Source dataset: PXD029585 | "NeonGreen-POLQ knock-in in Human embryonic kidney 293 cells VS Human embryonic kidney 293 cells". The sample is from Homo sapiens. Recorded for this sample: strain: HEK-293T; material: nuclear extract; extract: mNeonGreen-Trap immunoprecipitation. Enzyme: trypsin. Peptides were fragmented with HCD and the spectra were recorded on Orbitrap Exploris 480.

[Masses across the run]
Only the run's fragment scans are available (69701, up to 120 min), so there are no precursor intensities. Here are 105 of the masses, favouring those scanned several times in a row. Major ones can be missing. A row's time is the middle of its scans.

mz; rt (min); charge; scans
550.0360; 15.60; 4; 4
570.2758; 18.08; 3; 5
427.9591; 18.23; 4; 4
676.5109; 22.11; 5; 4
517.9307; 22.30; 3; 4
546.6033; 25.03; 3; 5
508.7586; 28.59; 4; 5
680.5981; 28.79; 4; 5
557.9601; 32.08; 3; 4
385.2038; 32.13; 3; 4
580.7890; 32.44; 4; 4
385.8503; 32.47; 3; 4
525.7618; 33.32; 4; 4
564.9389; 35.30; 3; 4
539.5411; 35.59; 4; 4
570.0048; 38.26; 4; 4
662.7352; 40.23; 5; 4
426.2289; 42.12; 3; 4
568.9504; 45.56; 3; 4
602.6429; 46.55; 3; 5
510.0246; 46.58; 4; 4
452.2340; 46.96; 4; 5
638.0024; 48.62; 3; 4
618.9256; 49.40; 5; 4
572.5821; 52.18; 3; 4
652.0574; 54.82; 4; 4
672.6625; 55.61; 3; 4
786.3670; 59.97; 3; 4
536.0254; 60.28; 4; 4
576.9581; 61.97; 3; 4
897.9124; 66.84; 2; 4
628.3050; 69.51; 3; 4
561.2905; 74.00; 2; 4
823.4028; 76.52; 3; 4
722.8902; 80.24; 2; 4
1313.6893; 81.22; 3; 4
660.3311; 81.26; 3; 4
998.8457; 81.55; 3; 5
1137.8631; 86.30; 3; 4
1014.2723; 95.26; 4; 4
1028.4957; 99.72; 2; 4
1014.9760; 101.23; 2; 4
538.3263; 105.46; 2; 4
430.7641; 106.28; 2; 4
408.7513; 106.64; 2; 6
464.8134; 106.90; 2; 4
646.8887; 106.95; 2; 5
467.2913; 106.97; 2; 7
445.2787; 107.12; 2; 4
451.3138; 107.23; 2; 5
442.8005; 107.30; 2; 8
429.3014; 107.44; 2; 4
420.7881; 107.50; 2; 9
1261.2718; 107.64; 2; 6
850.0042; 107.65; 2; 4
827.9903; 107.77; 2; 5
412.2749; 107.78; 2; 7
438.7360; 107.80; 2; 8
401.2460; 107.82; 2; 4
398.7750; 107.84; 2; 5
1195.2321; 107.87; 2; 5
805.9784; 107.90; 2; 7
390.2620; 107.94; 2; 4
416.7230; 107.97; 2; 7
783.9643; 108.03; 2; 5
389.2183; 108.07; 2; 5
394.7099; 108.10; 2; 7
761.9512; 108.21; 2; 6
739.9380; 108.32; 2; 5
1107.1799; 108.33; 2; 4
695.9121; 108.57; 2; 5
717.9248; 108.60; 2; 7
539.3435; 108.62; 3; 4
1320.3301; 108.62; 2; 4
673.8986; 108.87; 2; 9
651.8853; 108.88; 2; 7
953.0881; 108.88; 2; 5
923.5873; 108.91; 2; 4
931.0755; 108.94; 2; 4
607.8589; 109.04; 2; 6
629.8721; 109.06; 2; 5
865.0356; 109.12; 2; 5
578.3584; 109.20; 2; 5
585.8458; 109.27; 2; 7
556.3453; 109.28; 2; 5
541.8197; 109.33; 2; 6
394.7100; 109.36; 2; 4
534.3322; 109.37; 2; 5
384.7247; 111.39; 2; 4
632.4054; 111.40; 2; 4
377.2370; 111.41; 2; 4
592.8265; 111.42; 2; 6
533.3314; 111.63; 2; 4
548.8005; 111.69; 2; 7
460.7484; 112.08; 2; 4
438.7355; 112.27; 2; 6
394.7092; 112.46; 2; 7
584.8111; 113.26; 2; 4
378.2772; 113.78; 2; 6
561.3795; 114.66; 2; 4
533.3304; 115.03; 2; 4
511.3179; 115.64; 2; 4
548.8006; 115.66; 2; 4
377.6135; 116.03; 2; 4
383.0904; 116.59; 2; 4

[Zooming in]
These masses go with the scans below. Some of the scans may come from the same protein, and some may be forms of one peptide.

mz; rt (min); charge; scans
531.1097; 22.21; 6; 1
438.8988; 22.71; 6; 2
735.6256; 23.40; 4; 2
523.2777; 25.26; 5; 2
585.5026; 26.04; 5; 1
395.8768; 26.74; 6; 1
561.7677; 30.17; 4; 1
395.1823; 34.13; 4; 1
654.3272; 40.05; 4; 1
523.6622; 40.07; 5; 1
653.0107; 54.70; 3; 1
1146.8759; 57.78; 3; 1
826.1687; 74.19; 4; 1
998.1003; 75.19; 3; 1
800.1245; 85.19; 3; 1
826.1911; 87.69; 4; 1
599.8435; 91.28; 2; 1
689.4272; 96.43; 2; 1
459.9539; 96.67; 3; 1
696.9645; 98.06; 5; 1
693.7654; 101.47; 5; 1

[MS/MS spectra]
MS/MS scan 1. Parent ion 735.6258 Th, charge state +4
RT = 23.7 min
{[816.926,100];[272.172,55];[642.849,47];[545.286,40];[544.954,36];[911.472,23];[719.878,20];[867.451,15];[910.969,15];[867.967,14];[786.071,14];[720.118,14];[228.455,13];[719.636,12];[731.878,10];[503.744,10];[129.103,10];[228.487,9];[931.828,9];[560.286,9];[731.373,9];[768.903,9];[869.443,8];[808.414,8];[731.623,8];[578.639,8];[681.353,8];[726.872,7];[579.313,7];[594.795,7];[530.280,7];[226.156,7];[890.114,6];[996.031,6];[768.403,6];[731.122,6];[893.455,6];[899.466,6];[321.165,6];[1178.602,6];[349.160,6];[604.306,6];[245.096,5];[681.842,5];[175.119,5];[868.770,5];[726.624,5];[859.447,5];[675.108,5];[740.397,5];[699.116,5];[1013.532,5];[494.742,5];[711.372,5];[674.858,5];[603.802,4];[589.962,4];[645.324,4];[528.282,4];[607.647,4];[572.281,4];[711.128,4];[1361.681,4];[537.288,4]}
Top hit: M(ox)PGGPKPGGGPGLSTPGGHPKPPHRGGGEPR
Probability correct: 99%
Other possibilities: nothing close
Annotation: {"y1": 175.119, "y2": 272.172, "y6": 572.281, "y10^2": 530.280, "y12^2": 642.849, "y13^2": 711.372, "y15^2": 768.403, "y16^2": 816.926, "y16^3": 544.954, "y17^2": 867.451, "y17^3": 578.639, "y18^2": 910.969, "y18^3": 607.647, "y20^2": 996.031, "y25^2": 1178.602, "y25^3": 786.071, "b2": 245.096, "b12^2": 503.744, "b13^2": 560.286, "b14^2": 603.802, "b17^2": 731.373, "b29^3": 890.114, "y16-17^2": 808.414, "b12-18^2": 494.742, "b14-18^2": 594.795, "b15-18^2": 645.324, "precursor-18^4": 731.122, "internal PK": 226.156, "internal PGGH": 349.160, "y16^3 13C": 545.286, "b14^2 13C": 604.306, "b17^2 13C": 731.878, "y15^2 13C": 768.903, "y18^2 13C": 911.472}

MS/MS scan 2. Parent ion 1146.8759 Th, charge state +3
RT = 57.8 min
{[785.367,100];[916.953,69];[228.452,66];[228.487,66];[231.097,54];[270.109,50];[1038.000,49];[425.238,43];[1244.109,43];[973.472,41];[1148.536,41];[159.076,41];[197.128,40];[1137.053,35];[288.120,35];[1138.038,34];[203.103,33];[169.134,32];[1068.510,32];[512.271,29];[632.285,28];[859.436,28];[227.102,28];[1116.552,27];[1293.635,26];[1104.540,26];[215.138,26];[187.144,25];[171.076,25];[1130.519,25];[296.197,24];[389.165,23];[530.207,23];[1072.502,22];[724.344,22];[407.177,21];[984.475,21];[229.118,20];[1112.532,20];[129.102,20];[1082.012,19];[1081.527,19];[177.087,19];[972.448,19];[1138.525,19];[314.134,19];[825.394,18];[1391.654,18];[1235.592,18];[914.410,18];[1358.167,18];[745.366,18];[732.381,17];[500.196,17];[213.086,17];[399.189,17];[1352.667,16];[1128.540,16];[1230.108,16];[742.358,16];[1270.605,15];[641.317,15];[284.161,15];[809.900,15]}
Top hit: LTSSNEINKEKSDTVADIESEPVVESTETEGT
Probability correct: 90%
Other possibilities: nothing close
Annotation: {"y2": 177.087, "y4": 407.177, "y11": 1148.536, "b2": 215.138, "b6": 632.285, "b7": 745.366, "b10": 1116.552, "b16^2": 859.436, "b17^2": 916.953, "b18^2": 973.472, "b19^2": 1038.000, "b20^2": 1081.527, "b23^2": 1244.109, "b24^2": 1293.635, "b25^2": 1358.167, "y2-18": 159.076, "y3-18": 288.120, "y4-18": 389.165, "y11-18": 1130.519, "b2-18": 197.128, "b3-18": 284.161, "b20-18^2": 1072.502, "b21-18^2": 1137.053, "b23-17^2": 1235.592, "a2": 187.144, "internal TE-28": 203.103, "internal TE-18": 213.086, "internal EP": 227.102, "internal DI": 229.118, "internal TE": 231.097, "internal PVV": 296.197, "internal SEP": 314.134, "internal EPVV": 425.238, "internal PVVES": 512.271}

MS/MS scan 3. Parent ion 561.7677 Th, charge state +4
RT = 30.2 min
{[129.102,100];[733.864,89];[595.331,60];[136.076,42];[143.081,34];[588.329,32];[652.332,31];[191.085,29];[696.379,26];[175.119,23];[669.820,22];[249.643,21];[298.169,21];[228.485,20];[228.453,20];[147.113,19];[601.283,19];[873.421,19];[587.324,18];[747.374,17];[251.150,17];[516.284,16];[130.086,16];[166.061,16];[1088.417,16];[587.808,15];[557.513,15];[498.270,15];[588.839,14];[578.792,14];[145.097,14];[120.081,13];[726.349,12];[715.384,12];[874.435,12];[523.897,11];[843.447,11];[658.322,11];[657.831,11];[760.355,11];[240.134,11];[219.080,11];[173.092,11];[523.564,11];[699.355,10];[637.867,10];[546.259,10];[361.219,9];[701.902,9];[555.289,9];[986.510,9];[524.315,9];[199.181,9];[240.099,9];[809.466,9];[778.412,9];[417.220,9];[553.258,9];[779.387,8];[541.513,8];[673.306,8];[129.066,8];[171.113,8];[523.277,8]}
Top hit: QEELRRMEELHNQEM(ox)QK
Probability correct: 90%
Other possibilities: nothing close
Annotation: {"y1": 147.113, "b9^2": 601.283, "b10^2": 657.831, "b11^2": 726.349, "y1-18": 129.102, "y1-17": 130.086, "b2-18": 240.099, "precursor-17^4": 557.513}
Probably mixed in: TAQEKDSLITPHVSR/3 at m/z 561.30, with b2 173.092, y1 175.119, y3 361.219, y5 595.331, y6 696.379, y7 809.466, b9 986.510

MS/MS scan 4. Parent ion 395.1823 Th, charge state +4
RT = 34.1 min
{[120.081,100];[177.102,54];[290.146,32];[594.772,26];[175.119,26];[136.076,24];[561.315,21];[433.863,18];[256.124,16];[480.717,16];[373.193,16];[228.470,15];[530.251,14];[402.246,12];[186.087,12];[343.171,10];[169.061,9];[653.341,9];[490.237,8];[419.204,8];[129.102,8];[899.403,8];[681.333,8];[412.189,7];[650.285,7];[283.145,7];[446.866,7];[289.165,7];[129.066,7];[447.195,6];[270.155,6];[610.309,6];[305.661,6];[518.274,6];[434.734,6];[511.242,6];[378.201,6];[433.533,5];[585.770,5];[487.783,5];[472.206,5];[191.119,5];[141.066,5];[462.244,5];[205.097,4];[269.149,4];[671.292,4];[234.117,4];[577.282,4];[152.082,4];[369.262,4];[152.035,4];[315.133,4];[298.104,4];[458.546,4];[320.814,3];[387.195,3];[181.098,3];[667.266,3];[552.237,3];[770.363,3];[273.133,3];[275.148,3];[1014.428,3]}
Top hit: GFGQEVHRDFDDR
Probability correct: 99%
Other possibilities: nothing close
Annotation: {"y1": 175.119, "y2": 290.146, "y4": 552.237, "y5": 667.266, "y6^2": 412.189, "y7^2": 480.717, "y7^3": 320.814, "y8^2": 530.251, "y9^2": 594.772, "y11^3": 458.546, "b2": 205.097, "y7-17^2": 472.206, "y9-18^2": 585.770, "y10-17^2": 650.285, "a2": 177.102, "internal GQ": 186.087, "internal RDF": 419.204, "F immonium": 120.081}

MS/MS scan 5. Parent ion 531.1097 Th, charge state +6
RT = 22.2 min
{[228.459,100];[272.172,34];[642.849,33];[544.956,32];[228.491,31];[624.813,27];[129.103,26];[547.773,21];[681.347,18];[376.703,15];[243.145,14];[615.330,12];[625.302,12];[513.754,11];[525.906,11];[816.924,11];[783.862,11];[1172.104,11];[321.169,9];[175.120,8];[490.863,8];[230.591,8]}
Against scan 1, the neutral mass is about 242.14 Da heavier. The peaks in common include that scan's y1, y2, y12^2, y16^2 and y16^3. Moved by the same mass, divided by the ion's charge: that scan's b12^2 to 624.813 (b15^2 here), b13^2 to 681.347 (b16^2 here).
Top hit: GGKM(ox)PGGPKPGGGPGLSTPGGHPKPPHRGGGEPR
Probability correct: 60%
Other possibilities: nothing close
Annotation: {"y1": 175.120, "y2": 272.172, "y12^2": 642.849, "y16^2": 816.924, "y16^3": 544.956, "b3": 243.145, "b13^2": 547.773, "b15^2": 624.813, "b16^2": 681.347}

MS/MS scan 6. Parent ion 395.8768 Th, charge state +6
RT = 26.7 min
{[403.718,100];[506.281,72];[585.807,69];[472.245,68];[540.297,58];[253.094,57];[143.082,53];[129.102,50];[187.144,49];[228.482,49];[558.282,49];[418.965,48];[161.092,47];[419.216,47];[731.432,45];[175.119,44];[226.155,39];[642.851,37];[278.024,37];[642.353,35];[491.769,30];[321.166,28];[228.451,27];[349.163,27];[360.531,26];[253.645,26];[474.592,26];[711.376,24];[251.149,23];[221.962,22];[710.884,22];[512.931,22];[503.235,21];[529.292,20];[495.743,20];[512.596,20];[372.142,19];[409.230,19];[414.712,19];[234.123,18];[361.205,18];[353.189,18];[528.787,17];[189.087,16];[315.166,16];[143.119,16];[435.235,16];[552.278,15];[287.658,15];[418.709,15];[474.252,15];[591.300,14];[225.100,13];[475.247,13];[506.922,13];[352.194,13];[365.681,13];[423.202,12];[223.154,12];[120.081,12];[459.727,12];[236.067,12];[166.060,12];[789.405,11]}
Top hit: MPGGPKPGGGPGLSTPGGHPKPPHR
Probability correct: 90%
Other possibilities: nothing close
Annotation: {"y1": 175.119, "y3": 409.230, "y4": 506.281, "y4^2": 253.645, "y6": 731.432, "y9^2": 491.769, "y10^2": 540.297, "y10^3": 360.531, "b10^2": 418.709, "b12^2": 495.743, "b13^2": 552.278, "y14-17^2": 710.884, "internal PGGH": 349.163}

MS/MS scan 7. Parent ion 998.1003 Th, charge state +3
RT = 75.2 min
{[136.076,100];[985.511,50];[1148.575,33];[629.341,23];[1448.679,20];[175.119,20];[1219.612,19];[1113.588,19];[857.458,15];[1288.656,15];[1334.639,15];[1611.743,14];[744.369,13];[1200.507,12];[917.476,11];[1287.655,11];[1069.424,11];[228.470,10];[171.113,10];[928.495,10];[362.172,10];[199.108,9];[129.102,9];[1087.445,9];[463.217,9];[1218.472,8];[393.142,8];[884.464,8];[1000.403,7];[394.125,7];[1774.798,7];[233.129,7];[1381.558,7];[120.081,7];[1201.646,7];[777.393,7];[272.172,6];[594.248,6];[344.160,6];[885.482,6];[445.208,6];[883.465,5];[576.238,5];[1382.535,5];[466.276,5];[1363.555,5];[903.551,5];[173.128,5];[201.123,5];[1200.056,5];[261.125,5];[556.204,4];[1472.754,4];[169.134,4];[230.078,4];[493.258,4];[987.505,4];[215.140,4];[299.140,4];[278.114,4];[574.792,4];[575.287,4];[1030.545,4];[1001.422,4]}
Top hit: TPYTMGYGESMYYNDAYGALDYYKR
Probability correct: 99%
Other possibilities: nothing close
Annotation: {"y1": 175.119, "y3": 466.276, "y4": 629.341, "y5": 744.369, "y6": 857.458, "y7": 928.495, "y8": 985.511, "y8^2": 493.258, "y9": 1148.575, "y9^2": 574.792, "y10": 1219.612, "y11": 1334.639, "y12": 1448.679, "y13": 1611.743, "y14": 1774.798, "b2": 199.108, "b3": 362.172, "b4": 463.217, "b9": 1000.403, "b10": 1087.445, "b11": 1218.472, "b12": 1381.558, "b3-18": 344.160, "b4-18": 445.208, "b10-18": 1069.424, "a2": 171.113, "internal ND": 230.078, "internal PY-28": 233.129, "internal PY": 261.125, "internal YN": 278.114, "internal YND": 393.142, "internal YYND": 556.204, "Y immonium": 136.076}

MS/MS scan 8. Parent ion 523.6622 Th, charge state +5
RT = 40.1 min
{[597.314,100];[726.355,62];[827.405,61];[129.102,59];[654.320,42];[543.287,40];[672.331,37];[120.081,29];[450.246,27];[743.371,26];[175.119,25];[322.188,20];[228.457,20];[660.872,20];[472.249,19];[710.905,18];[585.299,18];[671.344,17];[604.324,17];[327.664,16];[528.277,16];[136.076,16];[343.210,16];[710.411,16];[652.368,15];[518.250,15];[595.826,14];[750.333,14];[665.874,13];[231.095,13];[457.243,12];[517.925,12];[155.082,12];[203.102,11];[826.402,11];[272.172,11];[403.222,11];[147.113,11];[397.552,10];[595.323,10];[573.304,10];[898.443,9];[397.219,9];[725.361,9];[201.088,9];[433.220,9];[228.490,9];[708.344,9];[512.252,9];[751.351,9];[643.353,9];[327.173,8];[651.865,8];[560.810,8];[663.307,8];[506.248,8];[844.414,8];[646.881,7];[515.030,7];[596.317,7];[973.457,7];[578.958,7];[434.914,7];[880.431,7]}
Top hit: QAEPEEKVPHLIDHQISSGENTR
Probability correct: 60%
Other possibilities: nothing close
Annotation: {"y1": 175.119, "y6": 663.307, "y7": 750.333, "y9-18": 973.457, "y13-18^2": 726.355}
Probably mixed in: KDRLALSQAHSLVQAEAPR/4 at m/z 523.29, with y2 272.172, y3 343.210, y4 472.249, y5 543.287, y6 671.344

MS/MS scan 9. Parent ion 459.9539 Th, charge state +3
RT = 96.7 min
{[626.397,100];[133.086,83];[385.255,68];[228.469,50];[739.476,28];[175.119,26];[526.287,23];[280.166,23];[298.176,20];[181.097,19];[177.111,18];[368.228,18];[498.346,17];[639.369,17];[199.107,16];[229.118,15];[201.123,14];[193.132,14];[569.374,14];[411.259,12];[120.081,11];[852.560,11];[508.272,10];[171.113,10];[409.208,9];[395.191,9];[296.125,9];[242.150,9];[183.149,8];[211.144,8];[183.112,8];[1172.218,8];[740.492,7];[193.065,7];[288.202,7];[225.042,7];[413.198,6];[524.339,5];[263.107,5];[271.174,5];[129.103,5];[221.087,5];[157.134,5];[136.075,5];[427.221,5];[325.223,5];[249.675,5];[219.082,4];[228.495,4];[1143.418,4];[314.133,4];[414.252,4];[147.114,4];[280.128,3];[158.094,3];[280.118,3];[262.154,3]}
Top hit: IDPTVLLGALPLR
Probability correct: 99%
Other possibilities: nothing close
Annotation: {"y1": 175.119, "y2": 288.202, "y3": 385.255, "y3^2": 193.132, "y4": 498.346, "y4^2": 249.675, "y5": 569.374, "y6": 626.397, "y7": 739.476, "y8": 852.560, "b2": 229.118, "b4": 427.221, "b5": 526.287, "b6": 639.369, "y1-17": 158.094, "y2-17": 271.174, "y3-17": 368.228, "b4-18": 409.208, "b5-18": 508.272, "a2": 201.123, "a3": 298.176, "internal LG": 171.113, "internal PT-18": 181.097, "internal LP-28": 183.149, "internal PT": 199.107, "internal LP": 211.144, "internal LGA": 242.150, "internal DPT-18": 296.125, "internal DPT": 314.133, "internal PTVL": 411.259}

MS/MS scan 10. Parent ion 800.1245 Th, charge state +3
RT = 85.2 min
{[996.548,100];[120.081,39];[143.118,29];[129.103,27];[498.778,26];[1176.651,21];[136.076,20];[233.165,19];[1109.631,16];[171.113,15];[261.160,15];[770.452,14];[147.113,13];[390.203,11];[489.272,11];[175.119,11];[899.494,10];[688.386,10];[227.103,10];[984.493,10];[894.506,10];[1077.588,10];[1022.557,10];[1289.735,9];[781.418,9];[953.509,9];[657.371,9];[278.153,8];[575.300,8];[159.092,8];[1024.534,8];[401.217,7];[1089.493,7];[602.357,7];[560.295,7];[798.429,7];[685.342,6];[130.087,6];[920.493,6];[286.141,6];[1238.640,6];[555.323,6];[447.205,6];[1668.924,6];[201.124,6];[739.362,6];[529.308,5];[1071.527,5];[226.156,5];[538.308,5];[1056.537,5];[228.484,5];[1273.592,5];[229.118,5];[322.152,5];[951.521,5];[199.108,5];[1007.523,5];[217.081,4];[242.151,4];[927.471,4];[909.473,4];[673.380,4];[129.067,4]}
Top hit: FLEVIKPFCVILPEIQKPER
Probability correct: 99%
Other possibilities: nothing close
Annotation: {"y1": 175.119, "y3": 401.217, "y4": 529.308, "y5": 657.371, "y6": 770.452, "y7": 899.494, "y8": 996.548, "y8^2": 498.778, "y9": 1109.631, "y9^2": 555.323, "y14": 1668.924, "b2": 261.160, "b3": 390.203, "b4": 489.272, "b5": 602.357, "b9": 1077.588, "b10": 1176.651, "b11": 1289.735, "a2": 233.165, "internal PE-28": 199.108, "internal EV-28": 201.124, "internal KP": 226.156, "internal PE": 227.103, "internal EV": 229.118, "internal IQ": 242.151, "internal PFCV": 447.205, "internal PFCVI": 560.295, "internal PFCVIL": 673.380, "F immonium": 120.081}
Probably mixed in: GLDPERIIGATDSSGELM(ox)FLMK/3 at m/z 799.40, with y1 147.113, b2 171.113, y2 278.153, b3 286.141, y4 538.308, y5 685.342, b7 781.418, y6 798.429, b8 894.506, y7 927.471, b9 951.521, y8 984.493, y9 1071.527, b12 1238.640

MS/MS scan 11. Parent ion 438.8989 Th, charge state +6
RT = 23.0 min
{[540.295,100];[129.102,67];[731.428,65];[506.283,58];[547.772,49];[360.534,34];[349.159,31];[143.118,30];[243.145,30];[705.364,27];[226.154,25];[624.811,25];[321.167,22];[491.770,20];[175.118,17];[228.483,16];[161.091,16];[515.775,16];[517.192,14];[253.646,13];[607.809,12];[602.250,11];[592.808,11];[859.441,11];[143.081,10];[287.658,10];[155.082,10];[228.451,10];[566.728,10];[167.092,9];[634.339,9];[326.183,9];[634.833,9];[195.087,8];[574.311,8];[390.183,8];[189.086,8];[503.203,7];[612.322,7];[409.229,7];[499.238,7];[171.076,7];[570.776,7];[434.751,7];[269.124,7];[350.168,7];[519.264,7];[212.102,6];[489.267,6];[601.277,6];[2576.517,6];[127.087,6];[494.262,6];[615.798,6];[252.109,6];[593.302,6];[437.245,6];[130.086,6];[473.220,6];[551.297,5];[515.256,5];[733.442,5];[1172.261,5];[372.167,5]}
Compared with scan 6, the neutral mass is about 258.13 Da heavier. Recurring here: scan 6's y1, y3, y4, y4^2, y6, y9^2, y10^2 and y10^3. Moved by the same mass, divided by the ion's charge: that scan's b10^2 to 547.772 (b13^2 here), b12^2 to 624.811 (b15^2 here).
Top hit: GGKM(ox)PGGPKPGGGPGLSTPGGHPKPPHR
Probability correct: 99%
Other possibilities: nothing close
Annotation: {"y1": 175.118, "y3": 409.229, "y4": 506.283, "y4^2": 253.646, "y6": 731.428, "y7^2": 434.751, "y9^2": 491.770, "y10^2": 540.295, "y10^3": 360.534, "y12^2": 634.339, "b3": 243.145, "b4": 390.183, "b7": 601.277, "b12^2": 519.264, "b13^2": 547.772, "b15^2": 624.811, "b4-64": 326.183, "b4-18": 372.167, "b15-18^2": 615.798, "internal PG-28": 127.087, "internal PG": 155.082, "internal ST-28": 161.091, "internal GH-28": 167.092, "internal ST-18": 171.076, "internal ST": 189.086, "internal GH": 195.087, "internal PGG": 212.102, "internal PK": 226.154, "internal GGH": 252.109, "internal PGGG": 269.124, "internal PGGHPK": 574.311}

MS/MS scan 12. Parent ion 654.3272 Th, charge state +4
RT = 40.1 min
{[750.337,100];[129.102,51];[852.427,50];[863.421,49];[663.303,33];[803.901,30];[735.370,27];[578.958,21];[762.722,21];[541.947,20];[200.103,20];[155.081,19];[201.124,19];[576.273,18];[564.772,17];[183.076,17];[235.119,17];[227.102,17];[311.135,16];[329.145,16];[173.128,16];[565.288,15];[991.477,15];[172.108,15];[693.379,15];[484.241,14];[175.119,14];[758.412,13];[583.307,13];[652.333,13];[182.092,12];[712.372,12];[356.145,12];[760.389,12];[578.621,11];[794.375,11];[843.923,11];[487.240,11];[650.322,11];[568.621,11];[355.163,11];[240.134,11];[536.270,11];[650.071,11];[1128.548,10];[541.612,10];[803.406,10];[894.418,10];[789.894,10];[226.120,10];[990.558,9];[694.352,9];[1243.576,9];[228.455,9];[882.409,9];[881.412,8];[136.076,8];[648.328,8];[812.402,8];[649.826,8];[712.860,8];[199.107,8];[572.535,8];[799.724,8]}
Top hit: QAEPEEKVPHLIDHQISSGENTR
Probability correct: 99%
Other possibilities: nothing close
Annotation: {"y1": 175.119, "y5": 576.273, "y6": 663.303, "y7": 750.337, "y8": 863.421, "y9": 991.477, "y10": 1128.548, "y10^2": 564.772, "y11": 1243.576, "y13^2": 735.370, "y14^2": 803.901, "y14^3": 536.270, "y15^2": 852.427, "y15^3": 568.621, "y20^3": 762.722, "b2": 200.103, "b3": 329.145, "b14^2": 812.402, "b14^3": 541.947, "y9-18^2": 487.240, "b2-18": 182.092, "b2-17": 183.076, "b3-18": 311.135, "b7-18": 794.375, "b8-17": 894.418, "b14-18^2": 803.406, "a2": 172.108, "precursor-18^4": 649.826, "precursor-17^4": 650.071, "internal IS-28": 173.128, "internal EP-28": 199.107, "internal IS": 201.124, "internal EP": 227.102, "internal PH": 235.119, "internal EPE": 356.145, "internal PEEK": 484.241, "internal PEEKV": 583.307, "precursor-17^4 13C": 650.322}

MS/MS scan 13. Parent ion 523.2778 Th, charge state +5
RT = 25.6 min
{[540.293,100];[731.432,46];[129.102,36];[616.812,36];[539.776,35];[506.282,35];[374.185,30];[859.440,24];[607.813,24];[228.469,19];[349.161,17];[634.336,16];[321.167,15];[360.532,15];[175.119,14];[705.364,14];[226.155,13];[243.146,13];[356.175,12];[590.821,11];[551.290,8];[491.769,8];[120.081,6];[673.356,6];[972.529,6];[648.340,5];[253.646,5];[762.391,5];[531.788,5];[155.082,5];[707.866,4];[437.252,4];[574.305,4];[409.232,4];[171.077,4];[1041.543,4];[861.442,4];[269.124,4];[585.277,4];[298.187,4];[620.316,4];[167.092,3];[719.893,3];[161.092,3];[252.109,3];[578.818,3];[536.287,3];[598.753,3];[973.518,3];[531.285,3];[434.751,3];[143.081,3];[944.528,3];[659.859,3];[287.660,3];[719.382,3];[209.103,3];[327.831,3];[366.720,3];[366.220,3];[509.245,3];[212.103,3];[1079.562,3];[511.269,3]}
Relative to scan 11, the neutral mass is about 16.00 Da lighter. Recurring here: that scan's y4, y4^2, y6, y7^2, y9^2, y10^2, y10^3 and y12^2. Shifted by that mass, divided by the ion's charge: that scan's b4 to 374.185, b7 to 585.277, b12^2 to 511.269, b13^2 to 539.776, b15^2 to 616.812.
Top hit: GGKMPGGPKPGGGPGLSTPGGHPKPPHR
Probability correct: 99%
Other possibilities: nothing close
Annotation: {"y1": 175.119, "y3": 409.232, "y4": 506.282, "y4^2": 253.646, "y6": 731.432, "y6^2": 366.220, "y7^2": 434.751, "y9^2": 491.769, "y10^2": 540.293, "y10^3": 360.532, "y11^2": 590.821, "y12^2": 634.336, "y14^2": 719.382, "y16^3": 531.285, "b3": 243.146, "b4": 374.185, "b7": 585.277, "b12^2": 511.269, "b13^2": 539.776, "b15^2": 616.812, "b16^2": 673.356, "y10-17^2": 531.788, "b4-18": 356.175, "b15-18^2": 607.813, "b17-18^2": 707.866, "internal PG": 155.082, "internal PGG": 212.103, "internal PK": 226.155, "internal GGH": 252.109, "internal PGGG": 269.124, "internal PGGH": 349.161, "internal PGGPK": 437.252, "internal PGGHPK": 574.305}

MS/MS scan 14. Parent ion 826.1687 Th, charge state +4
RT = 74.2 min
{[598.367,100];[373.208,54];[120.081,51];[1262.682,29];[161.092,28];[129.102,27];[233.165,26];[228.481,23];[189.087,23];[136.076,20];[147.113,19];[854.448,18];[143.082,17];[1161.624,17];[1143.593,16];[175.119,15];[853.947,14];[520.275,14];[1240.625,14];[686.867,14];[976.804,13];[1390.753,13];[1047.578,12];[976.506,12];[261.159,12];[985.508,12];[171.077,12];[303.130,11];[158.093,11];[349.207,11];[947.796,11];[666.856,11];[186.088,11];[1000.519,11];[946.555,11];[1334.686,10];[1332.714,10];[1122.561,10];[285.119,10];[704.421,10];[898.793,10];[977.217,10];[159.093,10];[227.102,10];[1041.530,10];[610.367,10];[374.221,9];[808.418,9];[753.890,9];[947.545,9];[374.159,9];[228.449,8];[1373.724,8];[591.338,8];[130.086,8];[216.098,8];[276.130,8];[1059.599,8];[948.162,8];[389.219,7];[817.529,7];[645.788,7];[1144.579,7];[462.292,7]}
Top hit: no reliable match

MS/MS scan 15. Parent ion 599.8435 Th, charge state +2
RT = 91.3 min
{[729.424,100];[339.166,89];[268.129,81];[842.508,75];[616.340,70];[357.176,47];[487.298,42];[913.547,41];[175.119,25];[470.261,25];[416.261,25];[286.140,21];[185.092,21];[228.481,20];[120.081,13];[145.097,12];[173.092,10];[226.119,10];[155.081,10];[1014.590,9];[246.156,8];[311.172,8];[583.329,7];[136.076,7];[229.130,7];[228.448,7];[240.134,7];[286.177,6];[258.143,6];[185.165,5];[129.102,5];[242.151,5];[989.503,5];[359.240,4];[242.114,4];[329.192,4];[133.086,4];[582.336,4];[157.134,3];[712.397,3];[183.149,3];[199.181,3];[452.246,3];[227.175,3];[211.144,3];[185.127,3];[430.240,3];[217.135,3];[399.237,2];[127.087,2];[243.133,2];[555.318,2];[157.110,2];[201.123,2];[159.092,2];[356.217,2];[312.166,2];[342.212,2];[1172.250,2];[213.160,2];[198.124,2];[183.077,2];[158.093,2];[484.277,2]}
Top hit: (ac)-AATALLEAGLAR
Probability correct: 99%
Other possibilities: nothing close
Annotation: {"y1": 175.119, "y2": 246.156, "y3": 359.240, "y4": 416.261, "y5": 487.298, "y6": 616.340, "y7": 729.424, "y8": 842.508, "y9": 913.547, "y10": 1014.590, "b2": 185.092, "b3": 286.140, "b4": 357.176, "b5": 470.261, "y1-18": 157.110, "y1-17": 158.093, "y2-17": 229.130, "y3-17": 342.212, "y4-17": 399.237, "b3-18": 268.129, "b4-18": 339.166, "b5-18": 452.246, "a3": 258.143, "internal AT-28": 145.097, "internal AT-18": 155.081, "internal AL-28": 157.134, "internal AT": 173.092, "internal AL": 185.127, "internal LL-28": 199.181, "internal LL": 227.175, "internal AGL": 242.151, "internal LE": 243.133, "internal TAL": 286.177, "internal LLE": 356.217}

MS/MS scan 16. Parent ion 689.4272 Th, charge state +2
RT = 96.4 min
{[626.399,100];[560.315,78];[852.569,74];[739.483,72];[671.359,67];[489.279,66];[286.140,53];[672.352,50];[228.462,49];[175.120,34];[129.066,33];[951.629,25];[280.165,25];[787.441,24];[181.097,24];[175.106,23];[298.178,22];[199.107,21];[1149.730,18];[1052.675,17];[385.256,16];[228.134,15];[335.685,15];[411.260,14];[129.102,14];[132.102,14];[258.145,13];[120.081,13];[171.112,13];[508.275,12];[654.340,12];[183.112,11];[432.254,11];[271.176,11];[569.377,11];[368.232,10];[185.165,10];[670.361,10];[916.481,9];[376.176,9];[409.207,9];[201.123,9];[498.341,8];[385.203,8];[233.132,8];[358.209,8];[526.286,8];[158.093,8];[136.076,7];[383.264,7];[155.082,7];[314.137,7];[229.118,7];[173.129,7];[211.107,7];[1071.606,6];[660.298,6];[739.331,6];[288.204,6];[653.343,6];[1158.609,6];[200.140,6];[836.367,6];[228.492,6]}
Same neutral mass as scan 9, in a different charge state and at about the same time. Shared peaks include scan 9's y1, y2, y3, y4, y5, y6, y7 and y8.
Top hit: IDPTVLLGALPLR
Probability correct: 99%
Other possibilities: nothing close
Annotation: {"y1": 175.120, "y2": 288.204, "y3": 385.256, "y4": 498.341, "y5": 569.377, "y6": 626.399, "y7": 739.483, "y8": 852.569, "y9": 951.629, "y10": 1052.675, "y11": 1149.730, "b2": 229.118, "b5": 526.286, "y1-17": 158.093, "y2-17": 271.176, "y3-17": 368.232, "b2-18": 211.107, "b4-18": 409.207, "b5-18": 508.275, "a2": 201.123, "a3": 298.178, "internal DPT": 314.137, "internal VLLG": 383.264, "internal PTVL": 411.260}

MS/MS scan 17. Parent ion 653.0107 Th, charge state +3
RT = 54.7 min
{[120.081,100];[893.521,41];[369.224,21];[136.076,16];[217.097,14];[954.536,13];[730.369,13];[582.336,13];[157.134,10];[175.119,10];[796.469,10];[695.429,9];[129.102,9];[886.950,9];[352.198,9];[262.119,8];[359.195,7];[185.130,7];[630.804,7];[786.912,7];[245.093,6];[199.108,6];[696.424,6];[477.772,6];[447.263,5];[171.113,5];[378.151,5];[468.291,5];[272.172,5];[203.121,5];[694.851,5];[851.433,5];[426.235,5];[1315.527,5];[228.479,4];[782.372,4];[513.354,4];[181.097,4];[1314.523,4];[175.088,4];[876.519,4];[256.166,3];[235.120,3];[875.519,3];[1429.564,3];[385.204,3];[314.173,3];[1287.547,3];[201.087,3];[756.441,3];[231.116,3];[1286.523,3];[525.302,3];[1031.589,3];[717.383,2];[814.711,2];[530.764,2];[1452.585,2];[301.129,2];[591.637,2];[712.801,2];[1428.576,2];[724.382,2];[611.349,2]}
Top hit: ALAEIAKAELDDTPMRGR
Probability correct: 99%
Other possibilities: nothing close
Annotation: {"y1": 175.119, "y6": 717.383, "y6^2": 359.195, "y9^2": 530.764, "y11^2": 630.804, "y12^2": 694.851, "y13^2": 730.369, "y14^2": 786.912, "y15^2": 851.433, "y16^2": 886.950, "y16^3": 591.637, "b2": 185.130, "b3": 256.166, "b4": 385.204, "a2": 157.134}

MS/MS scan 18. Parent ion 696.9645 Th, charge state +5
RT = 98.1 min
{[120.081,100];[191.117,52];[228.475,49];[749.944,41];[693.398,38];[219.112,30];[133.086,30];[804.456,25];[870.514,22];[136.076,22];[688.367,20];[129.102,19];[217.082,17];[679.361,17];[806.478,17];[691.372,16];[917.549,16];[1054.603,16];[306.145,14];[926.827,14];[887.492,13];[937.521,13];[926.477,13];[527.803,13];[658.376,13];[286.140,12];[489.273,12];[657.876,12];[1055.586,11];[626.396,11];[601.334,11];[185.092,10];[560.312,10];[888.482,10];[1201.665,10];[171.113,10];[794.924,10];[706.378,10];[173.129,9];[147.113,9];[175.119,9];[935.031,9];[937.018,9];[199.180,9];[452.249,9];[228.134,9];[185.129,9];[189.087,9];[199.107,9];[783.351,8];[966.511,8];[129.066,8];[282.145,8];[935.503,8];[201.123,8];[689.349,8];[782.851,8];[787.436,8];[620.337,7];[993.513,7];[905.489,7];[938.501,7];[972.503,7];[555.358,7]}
Top hit: AFSPTTVNTGRGM(ox)EFEGAIIALFHLLATRTDK
Probability correct: 99%
Other possibilities: nothing close
Annotation: {"y1": 147.113, "y5": 620.337, "y6": 691.372, "y7": 804.456, "y8": 917.549, "y9": 1054.603, "y9^2": 527.803, "y10": 1201.665, "y10^2": 601.334, "y11^2": 657.876, "y12^2": 693.398, "y13^2": 749.944, "y14^2": 806.478, "y16^2": 870.514, "y17^2": 935.031, "y24^3": 888.482, "y25^3": 926.477, "b2": 219.112, "b3": 306.145, "y1-18": 129.102, "y7-17": 787.436, "a2": 191.117, "internal GA": 129.066, "internal PT-28": 171.113, "internal TV-28": 173.129, "internal SP": 185.092, "internal AI": 185.129, "internal TD-28": 189.087, "internal PT": 199.107, "internal TV": 201.123, "internal TD": 217.082, "internal SPT": 286.140, "F immonium": 120.081, "y11^2 13C": 658.376}

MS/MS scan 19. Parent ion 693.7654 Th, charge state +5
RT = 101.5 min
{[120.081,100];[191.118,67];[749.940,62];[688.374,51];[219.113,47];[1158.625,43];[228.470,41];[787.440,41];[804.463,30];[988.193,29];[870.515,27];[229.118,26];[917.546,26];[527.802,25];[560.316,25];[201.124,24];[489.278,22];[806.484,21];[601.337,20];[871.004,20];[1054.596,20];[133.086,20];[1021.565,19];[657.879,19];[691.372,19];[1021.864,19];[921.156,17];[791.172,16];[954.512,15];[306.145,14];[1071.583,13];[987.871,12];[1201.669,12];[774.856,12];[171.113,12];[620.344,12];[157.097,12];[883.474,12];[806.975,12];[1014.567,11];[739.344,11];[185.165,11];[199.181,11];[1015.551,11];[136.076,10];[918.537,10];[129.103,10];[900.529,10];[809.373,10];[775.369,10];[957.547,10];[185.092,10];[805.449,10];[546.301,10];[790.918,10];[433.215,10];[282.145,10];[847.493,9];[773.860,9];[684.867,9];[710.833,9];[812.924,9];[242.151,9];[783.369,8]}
Compared with scan 18, this peptide measures about 16.00 Da lighter. Recurring here: scan 18's y9, y9^2, y10, y10^2, y11^2, y13^2, y14^2 and y16^2. Moved by the same mass, divided by the ion's charge: that scan's y25^3 to 921.156.
Top hit: AFSPTTVNTGRGMEFEGAIIALFHLLATRTDK
Probability correct: 90%
Other possibilities: nothing close
Annotation: {"y5": 620.344, "y6": 691.372, "y7": 804.463, "y8": 917.546, "y9": 1054.596, "y9^2": 527.802, "y10": 1201.669, "y10^2": 601.337, "y11^2": 657.879, "y13^2": 749.940, "y14^2": 806.484, "y16^2": 870.515, "y25^3": 921.156, "y27^3": 987.871, "b2": 219.113, "b3": 306.145, "y1-18": 129.103, "y7-17": 787.440, "a2": 191.118, "internal SP-28": 157.097, "internal SP": 185.092, "internal TV": 201.124, "internal GAI": 242.151, "F immonium": 120.081}

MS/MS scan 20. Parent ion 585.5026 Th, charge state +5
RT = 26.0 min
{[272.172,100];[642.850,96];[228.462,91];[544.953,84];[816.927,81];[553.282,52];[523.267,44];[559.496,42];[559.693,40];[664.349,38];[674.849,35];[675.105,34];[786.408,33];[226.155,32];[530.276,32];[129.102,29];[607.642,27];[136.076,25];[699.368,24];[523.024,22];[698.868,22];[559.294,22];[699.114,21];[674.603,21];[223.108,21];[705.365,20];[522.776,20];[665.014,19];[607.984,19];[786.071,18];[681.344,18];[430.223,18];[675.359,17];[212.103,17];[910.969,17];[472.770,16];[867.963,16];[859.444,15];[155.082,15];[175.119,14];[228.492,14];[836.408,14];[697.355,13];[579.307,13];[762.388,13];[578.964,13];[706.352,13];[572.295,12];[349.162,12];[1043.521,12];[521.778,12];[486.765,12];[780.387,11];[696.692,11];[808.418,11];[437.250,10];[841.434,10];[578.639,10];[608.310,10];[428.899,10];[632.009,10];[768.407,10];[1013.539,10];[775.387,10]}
Compared with scan 1, the neutral mass is about 16.00 Da lighter. Recurring here: that scan's y12^2, y15^2, y16^2, y16^3, y17^3, y18^2, y18^3 and y25^3.
Top hit: MPGGPKPGGGPGLSTPGGHPKPPHRGGGEPR
Probability correct: 90%
Other possibilities: nothing close
Annotation: {"y1": 175.119, "y2": 272.172, "y10^2": 530.276, "y12^2": 642.850, "y12^3": 428.899, "y15^2": 768.407, "y16^2": 816.927, "y16^3": 544.953, "y17^3": 578.639, "y18^2": 910.969, "y18^3": 607.642, "y20^3": 664.349, "y21^3": 696.692, "y25^3": 786.071, "y30^5": 559.294, "b10": 836.408, "y16-17^2": 808.418, "internal PGG": 212.103, "internal PGGH": 349.162, "internal PGGPK": 437.250, "y30^5 13C": 559.496, "y30^5 13C2": 559.693, "y25^3 13C": 786.408}

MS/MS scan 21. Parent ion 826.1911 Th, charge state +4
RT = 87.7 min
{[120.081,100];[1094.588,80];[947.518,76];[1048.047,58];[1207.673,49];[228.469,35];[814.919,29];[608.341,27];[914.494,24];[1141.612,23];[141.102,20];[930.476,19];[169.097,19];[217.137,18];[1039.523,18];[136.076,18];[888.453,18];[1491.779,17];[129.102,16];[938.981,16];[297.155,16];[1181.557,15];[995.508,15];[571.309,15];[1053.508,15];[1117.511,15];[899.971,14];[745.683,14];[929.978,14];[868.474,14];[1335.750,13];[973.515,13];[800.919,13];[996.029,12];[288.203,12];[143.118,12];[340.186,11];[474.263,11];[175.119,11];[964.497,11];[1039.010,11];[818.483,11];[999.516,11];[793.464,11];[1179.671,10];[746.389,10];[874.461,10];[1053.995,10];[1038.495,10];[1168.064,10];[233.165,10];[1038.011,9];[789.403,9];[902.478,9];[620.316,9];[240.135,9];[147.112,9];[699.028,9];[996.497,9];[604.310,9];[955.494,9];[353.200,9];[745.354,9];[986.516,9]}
Top hit: KGPEPVPLEFIPAQGLLGRPGELCAQHFTLS
Probability correct: 90%
Other possibilities: nothing close
Annotation: {"y5": 604.310, "y15^2": 814.919, "y17^2": 899.971, "y19^2": 999.516, "y20^2": 1048.047, "y20^3": 699.028, "b6": 608.341, "b7^2": 353.200, "b8": 818.483, "b9": 947.518, "b9^2": 474.263, "b10": 1094.588, "b11": 1207.673, "b28^2": 1491.779, "y18-17^2": 955.494, "y20-17^2": 1039.523, "b2-17": 169.097, "a11": 1179.671, "internal PAQ": 297.155, "internal PLE": 340.186, "F immonium": 120.081}

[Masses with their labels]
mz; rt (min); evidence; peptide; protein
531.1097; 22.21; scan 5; GGKM(ox)PGGPKPGGGPGLSTPGGHPKPPHRGGGEPR (uncertain); SFPQ, if the peptide is right
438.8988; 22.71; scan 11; GGKM(ox)PGGPKPGGGPGLSTPGGHPKPPHR; SFPQ
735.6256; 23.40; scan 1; M(ox)PGGPKPGGGPGLSTPGGHPKPPHRGGGEPR; SFPQ
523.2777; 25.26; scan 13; GGKMPGGPKPGGGPGLSTPGGHPKPPHR; SFPQ
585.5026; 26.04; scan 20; MPGGPKPGGGPGLSTPGGHPKPPHRGGGEPR; SFPQ
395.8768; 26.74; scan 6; MPGGPKPGGGPGLSTPGGHPKPPHR; SFPQ
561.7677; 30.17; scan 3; QEELRRMEELHNQEM(ox)QK; SFPQ
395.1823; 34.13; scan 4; GFGQEVHRDFDDR; SCAF8
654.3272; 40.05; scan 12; QAEPEEKVPHLIDHQISSGENTR; SCAF8
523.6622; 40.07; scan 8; QAEPEEKVPHLIDHQISSGENTR (uncertain); SCAF8, if the peptide is right
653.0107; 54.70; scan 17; ALAEIAKAELDDTPMRGR; SFPQ
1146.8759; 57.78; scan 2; LTSSNEINKEKSDTVADIESEPVVESTETEGT; SCAF8
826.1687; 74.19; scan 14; no label; -
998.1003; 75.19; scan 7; TPYTMGYGESMYYNDAYGALDYYKR; RBM4B
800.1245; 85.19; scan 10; FLEVIKPFCVILPEIQKPER; SEC61A1
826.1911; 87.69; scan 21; KGPEPVPLEFIPAQGLLGRPGELCAQHFTLS; NOC4L
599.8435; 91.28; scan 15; (ac)-AATALLEAGLAR; PTPMT1
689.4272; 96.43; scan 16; IDPTVLLGALPLR; PTPMT1
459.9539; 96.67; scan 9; IDPTVLLGALPLR; PTPMT1
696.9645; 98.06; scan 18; AFSPTTVNTGRGM(ox)EFEGAIIALFHLLATRTDK; SEC61A1
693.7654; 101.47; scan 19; AFSPTTVNTGRGMEFEGAIIALFHLLATRTDK; SEC61A1

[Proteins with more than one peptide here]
- Scans 1, 3, 6, 11, 13, 17 and 20: 5 peptides of Splicing factor, proline- and glutamine-rich (SFPQ, P23246). These scans cover residues 209-242, 343-360 and 543-559 of its 707 residues. Scan 5 may belong here too.
- Scans 2, 4 and 12: 3 peptides of SR-related and CTD-associated factor 8 (SCAF8, Q9UPN6). These scans cover residues 763-785, 1140-1152 and 1240-1271 of its 1271 residues. Scan 8 may belong here too.
- Scans 9, 15 and 16: 2 peptides of Phosphatidylglycerophosphatase and protein-tyrosine phosphatase 1 (PTPMT1, Q8WUK0). These scans cover residues 2-13 and 41-53 of its 201 residues.
- Scans 10, 18 and 19: 2 peptides of Protein transport protein Sec61 subunit alpha isoform 1 (SEC61A1, P61619). These scans cover residues 5-24 and 195-226 of its 476 residues.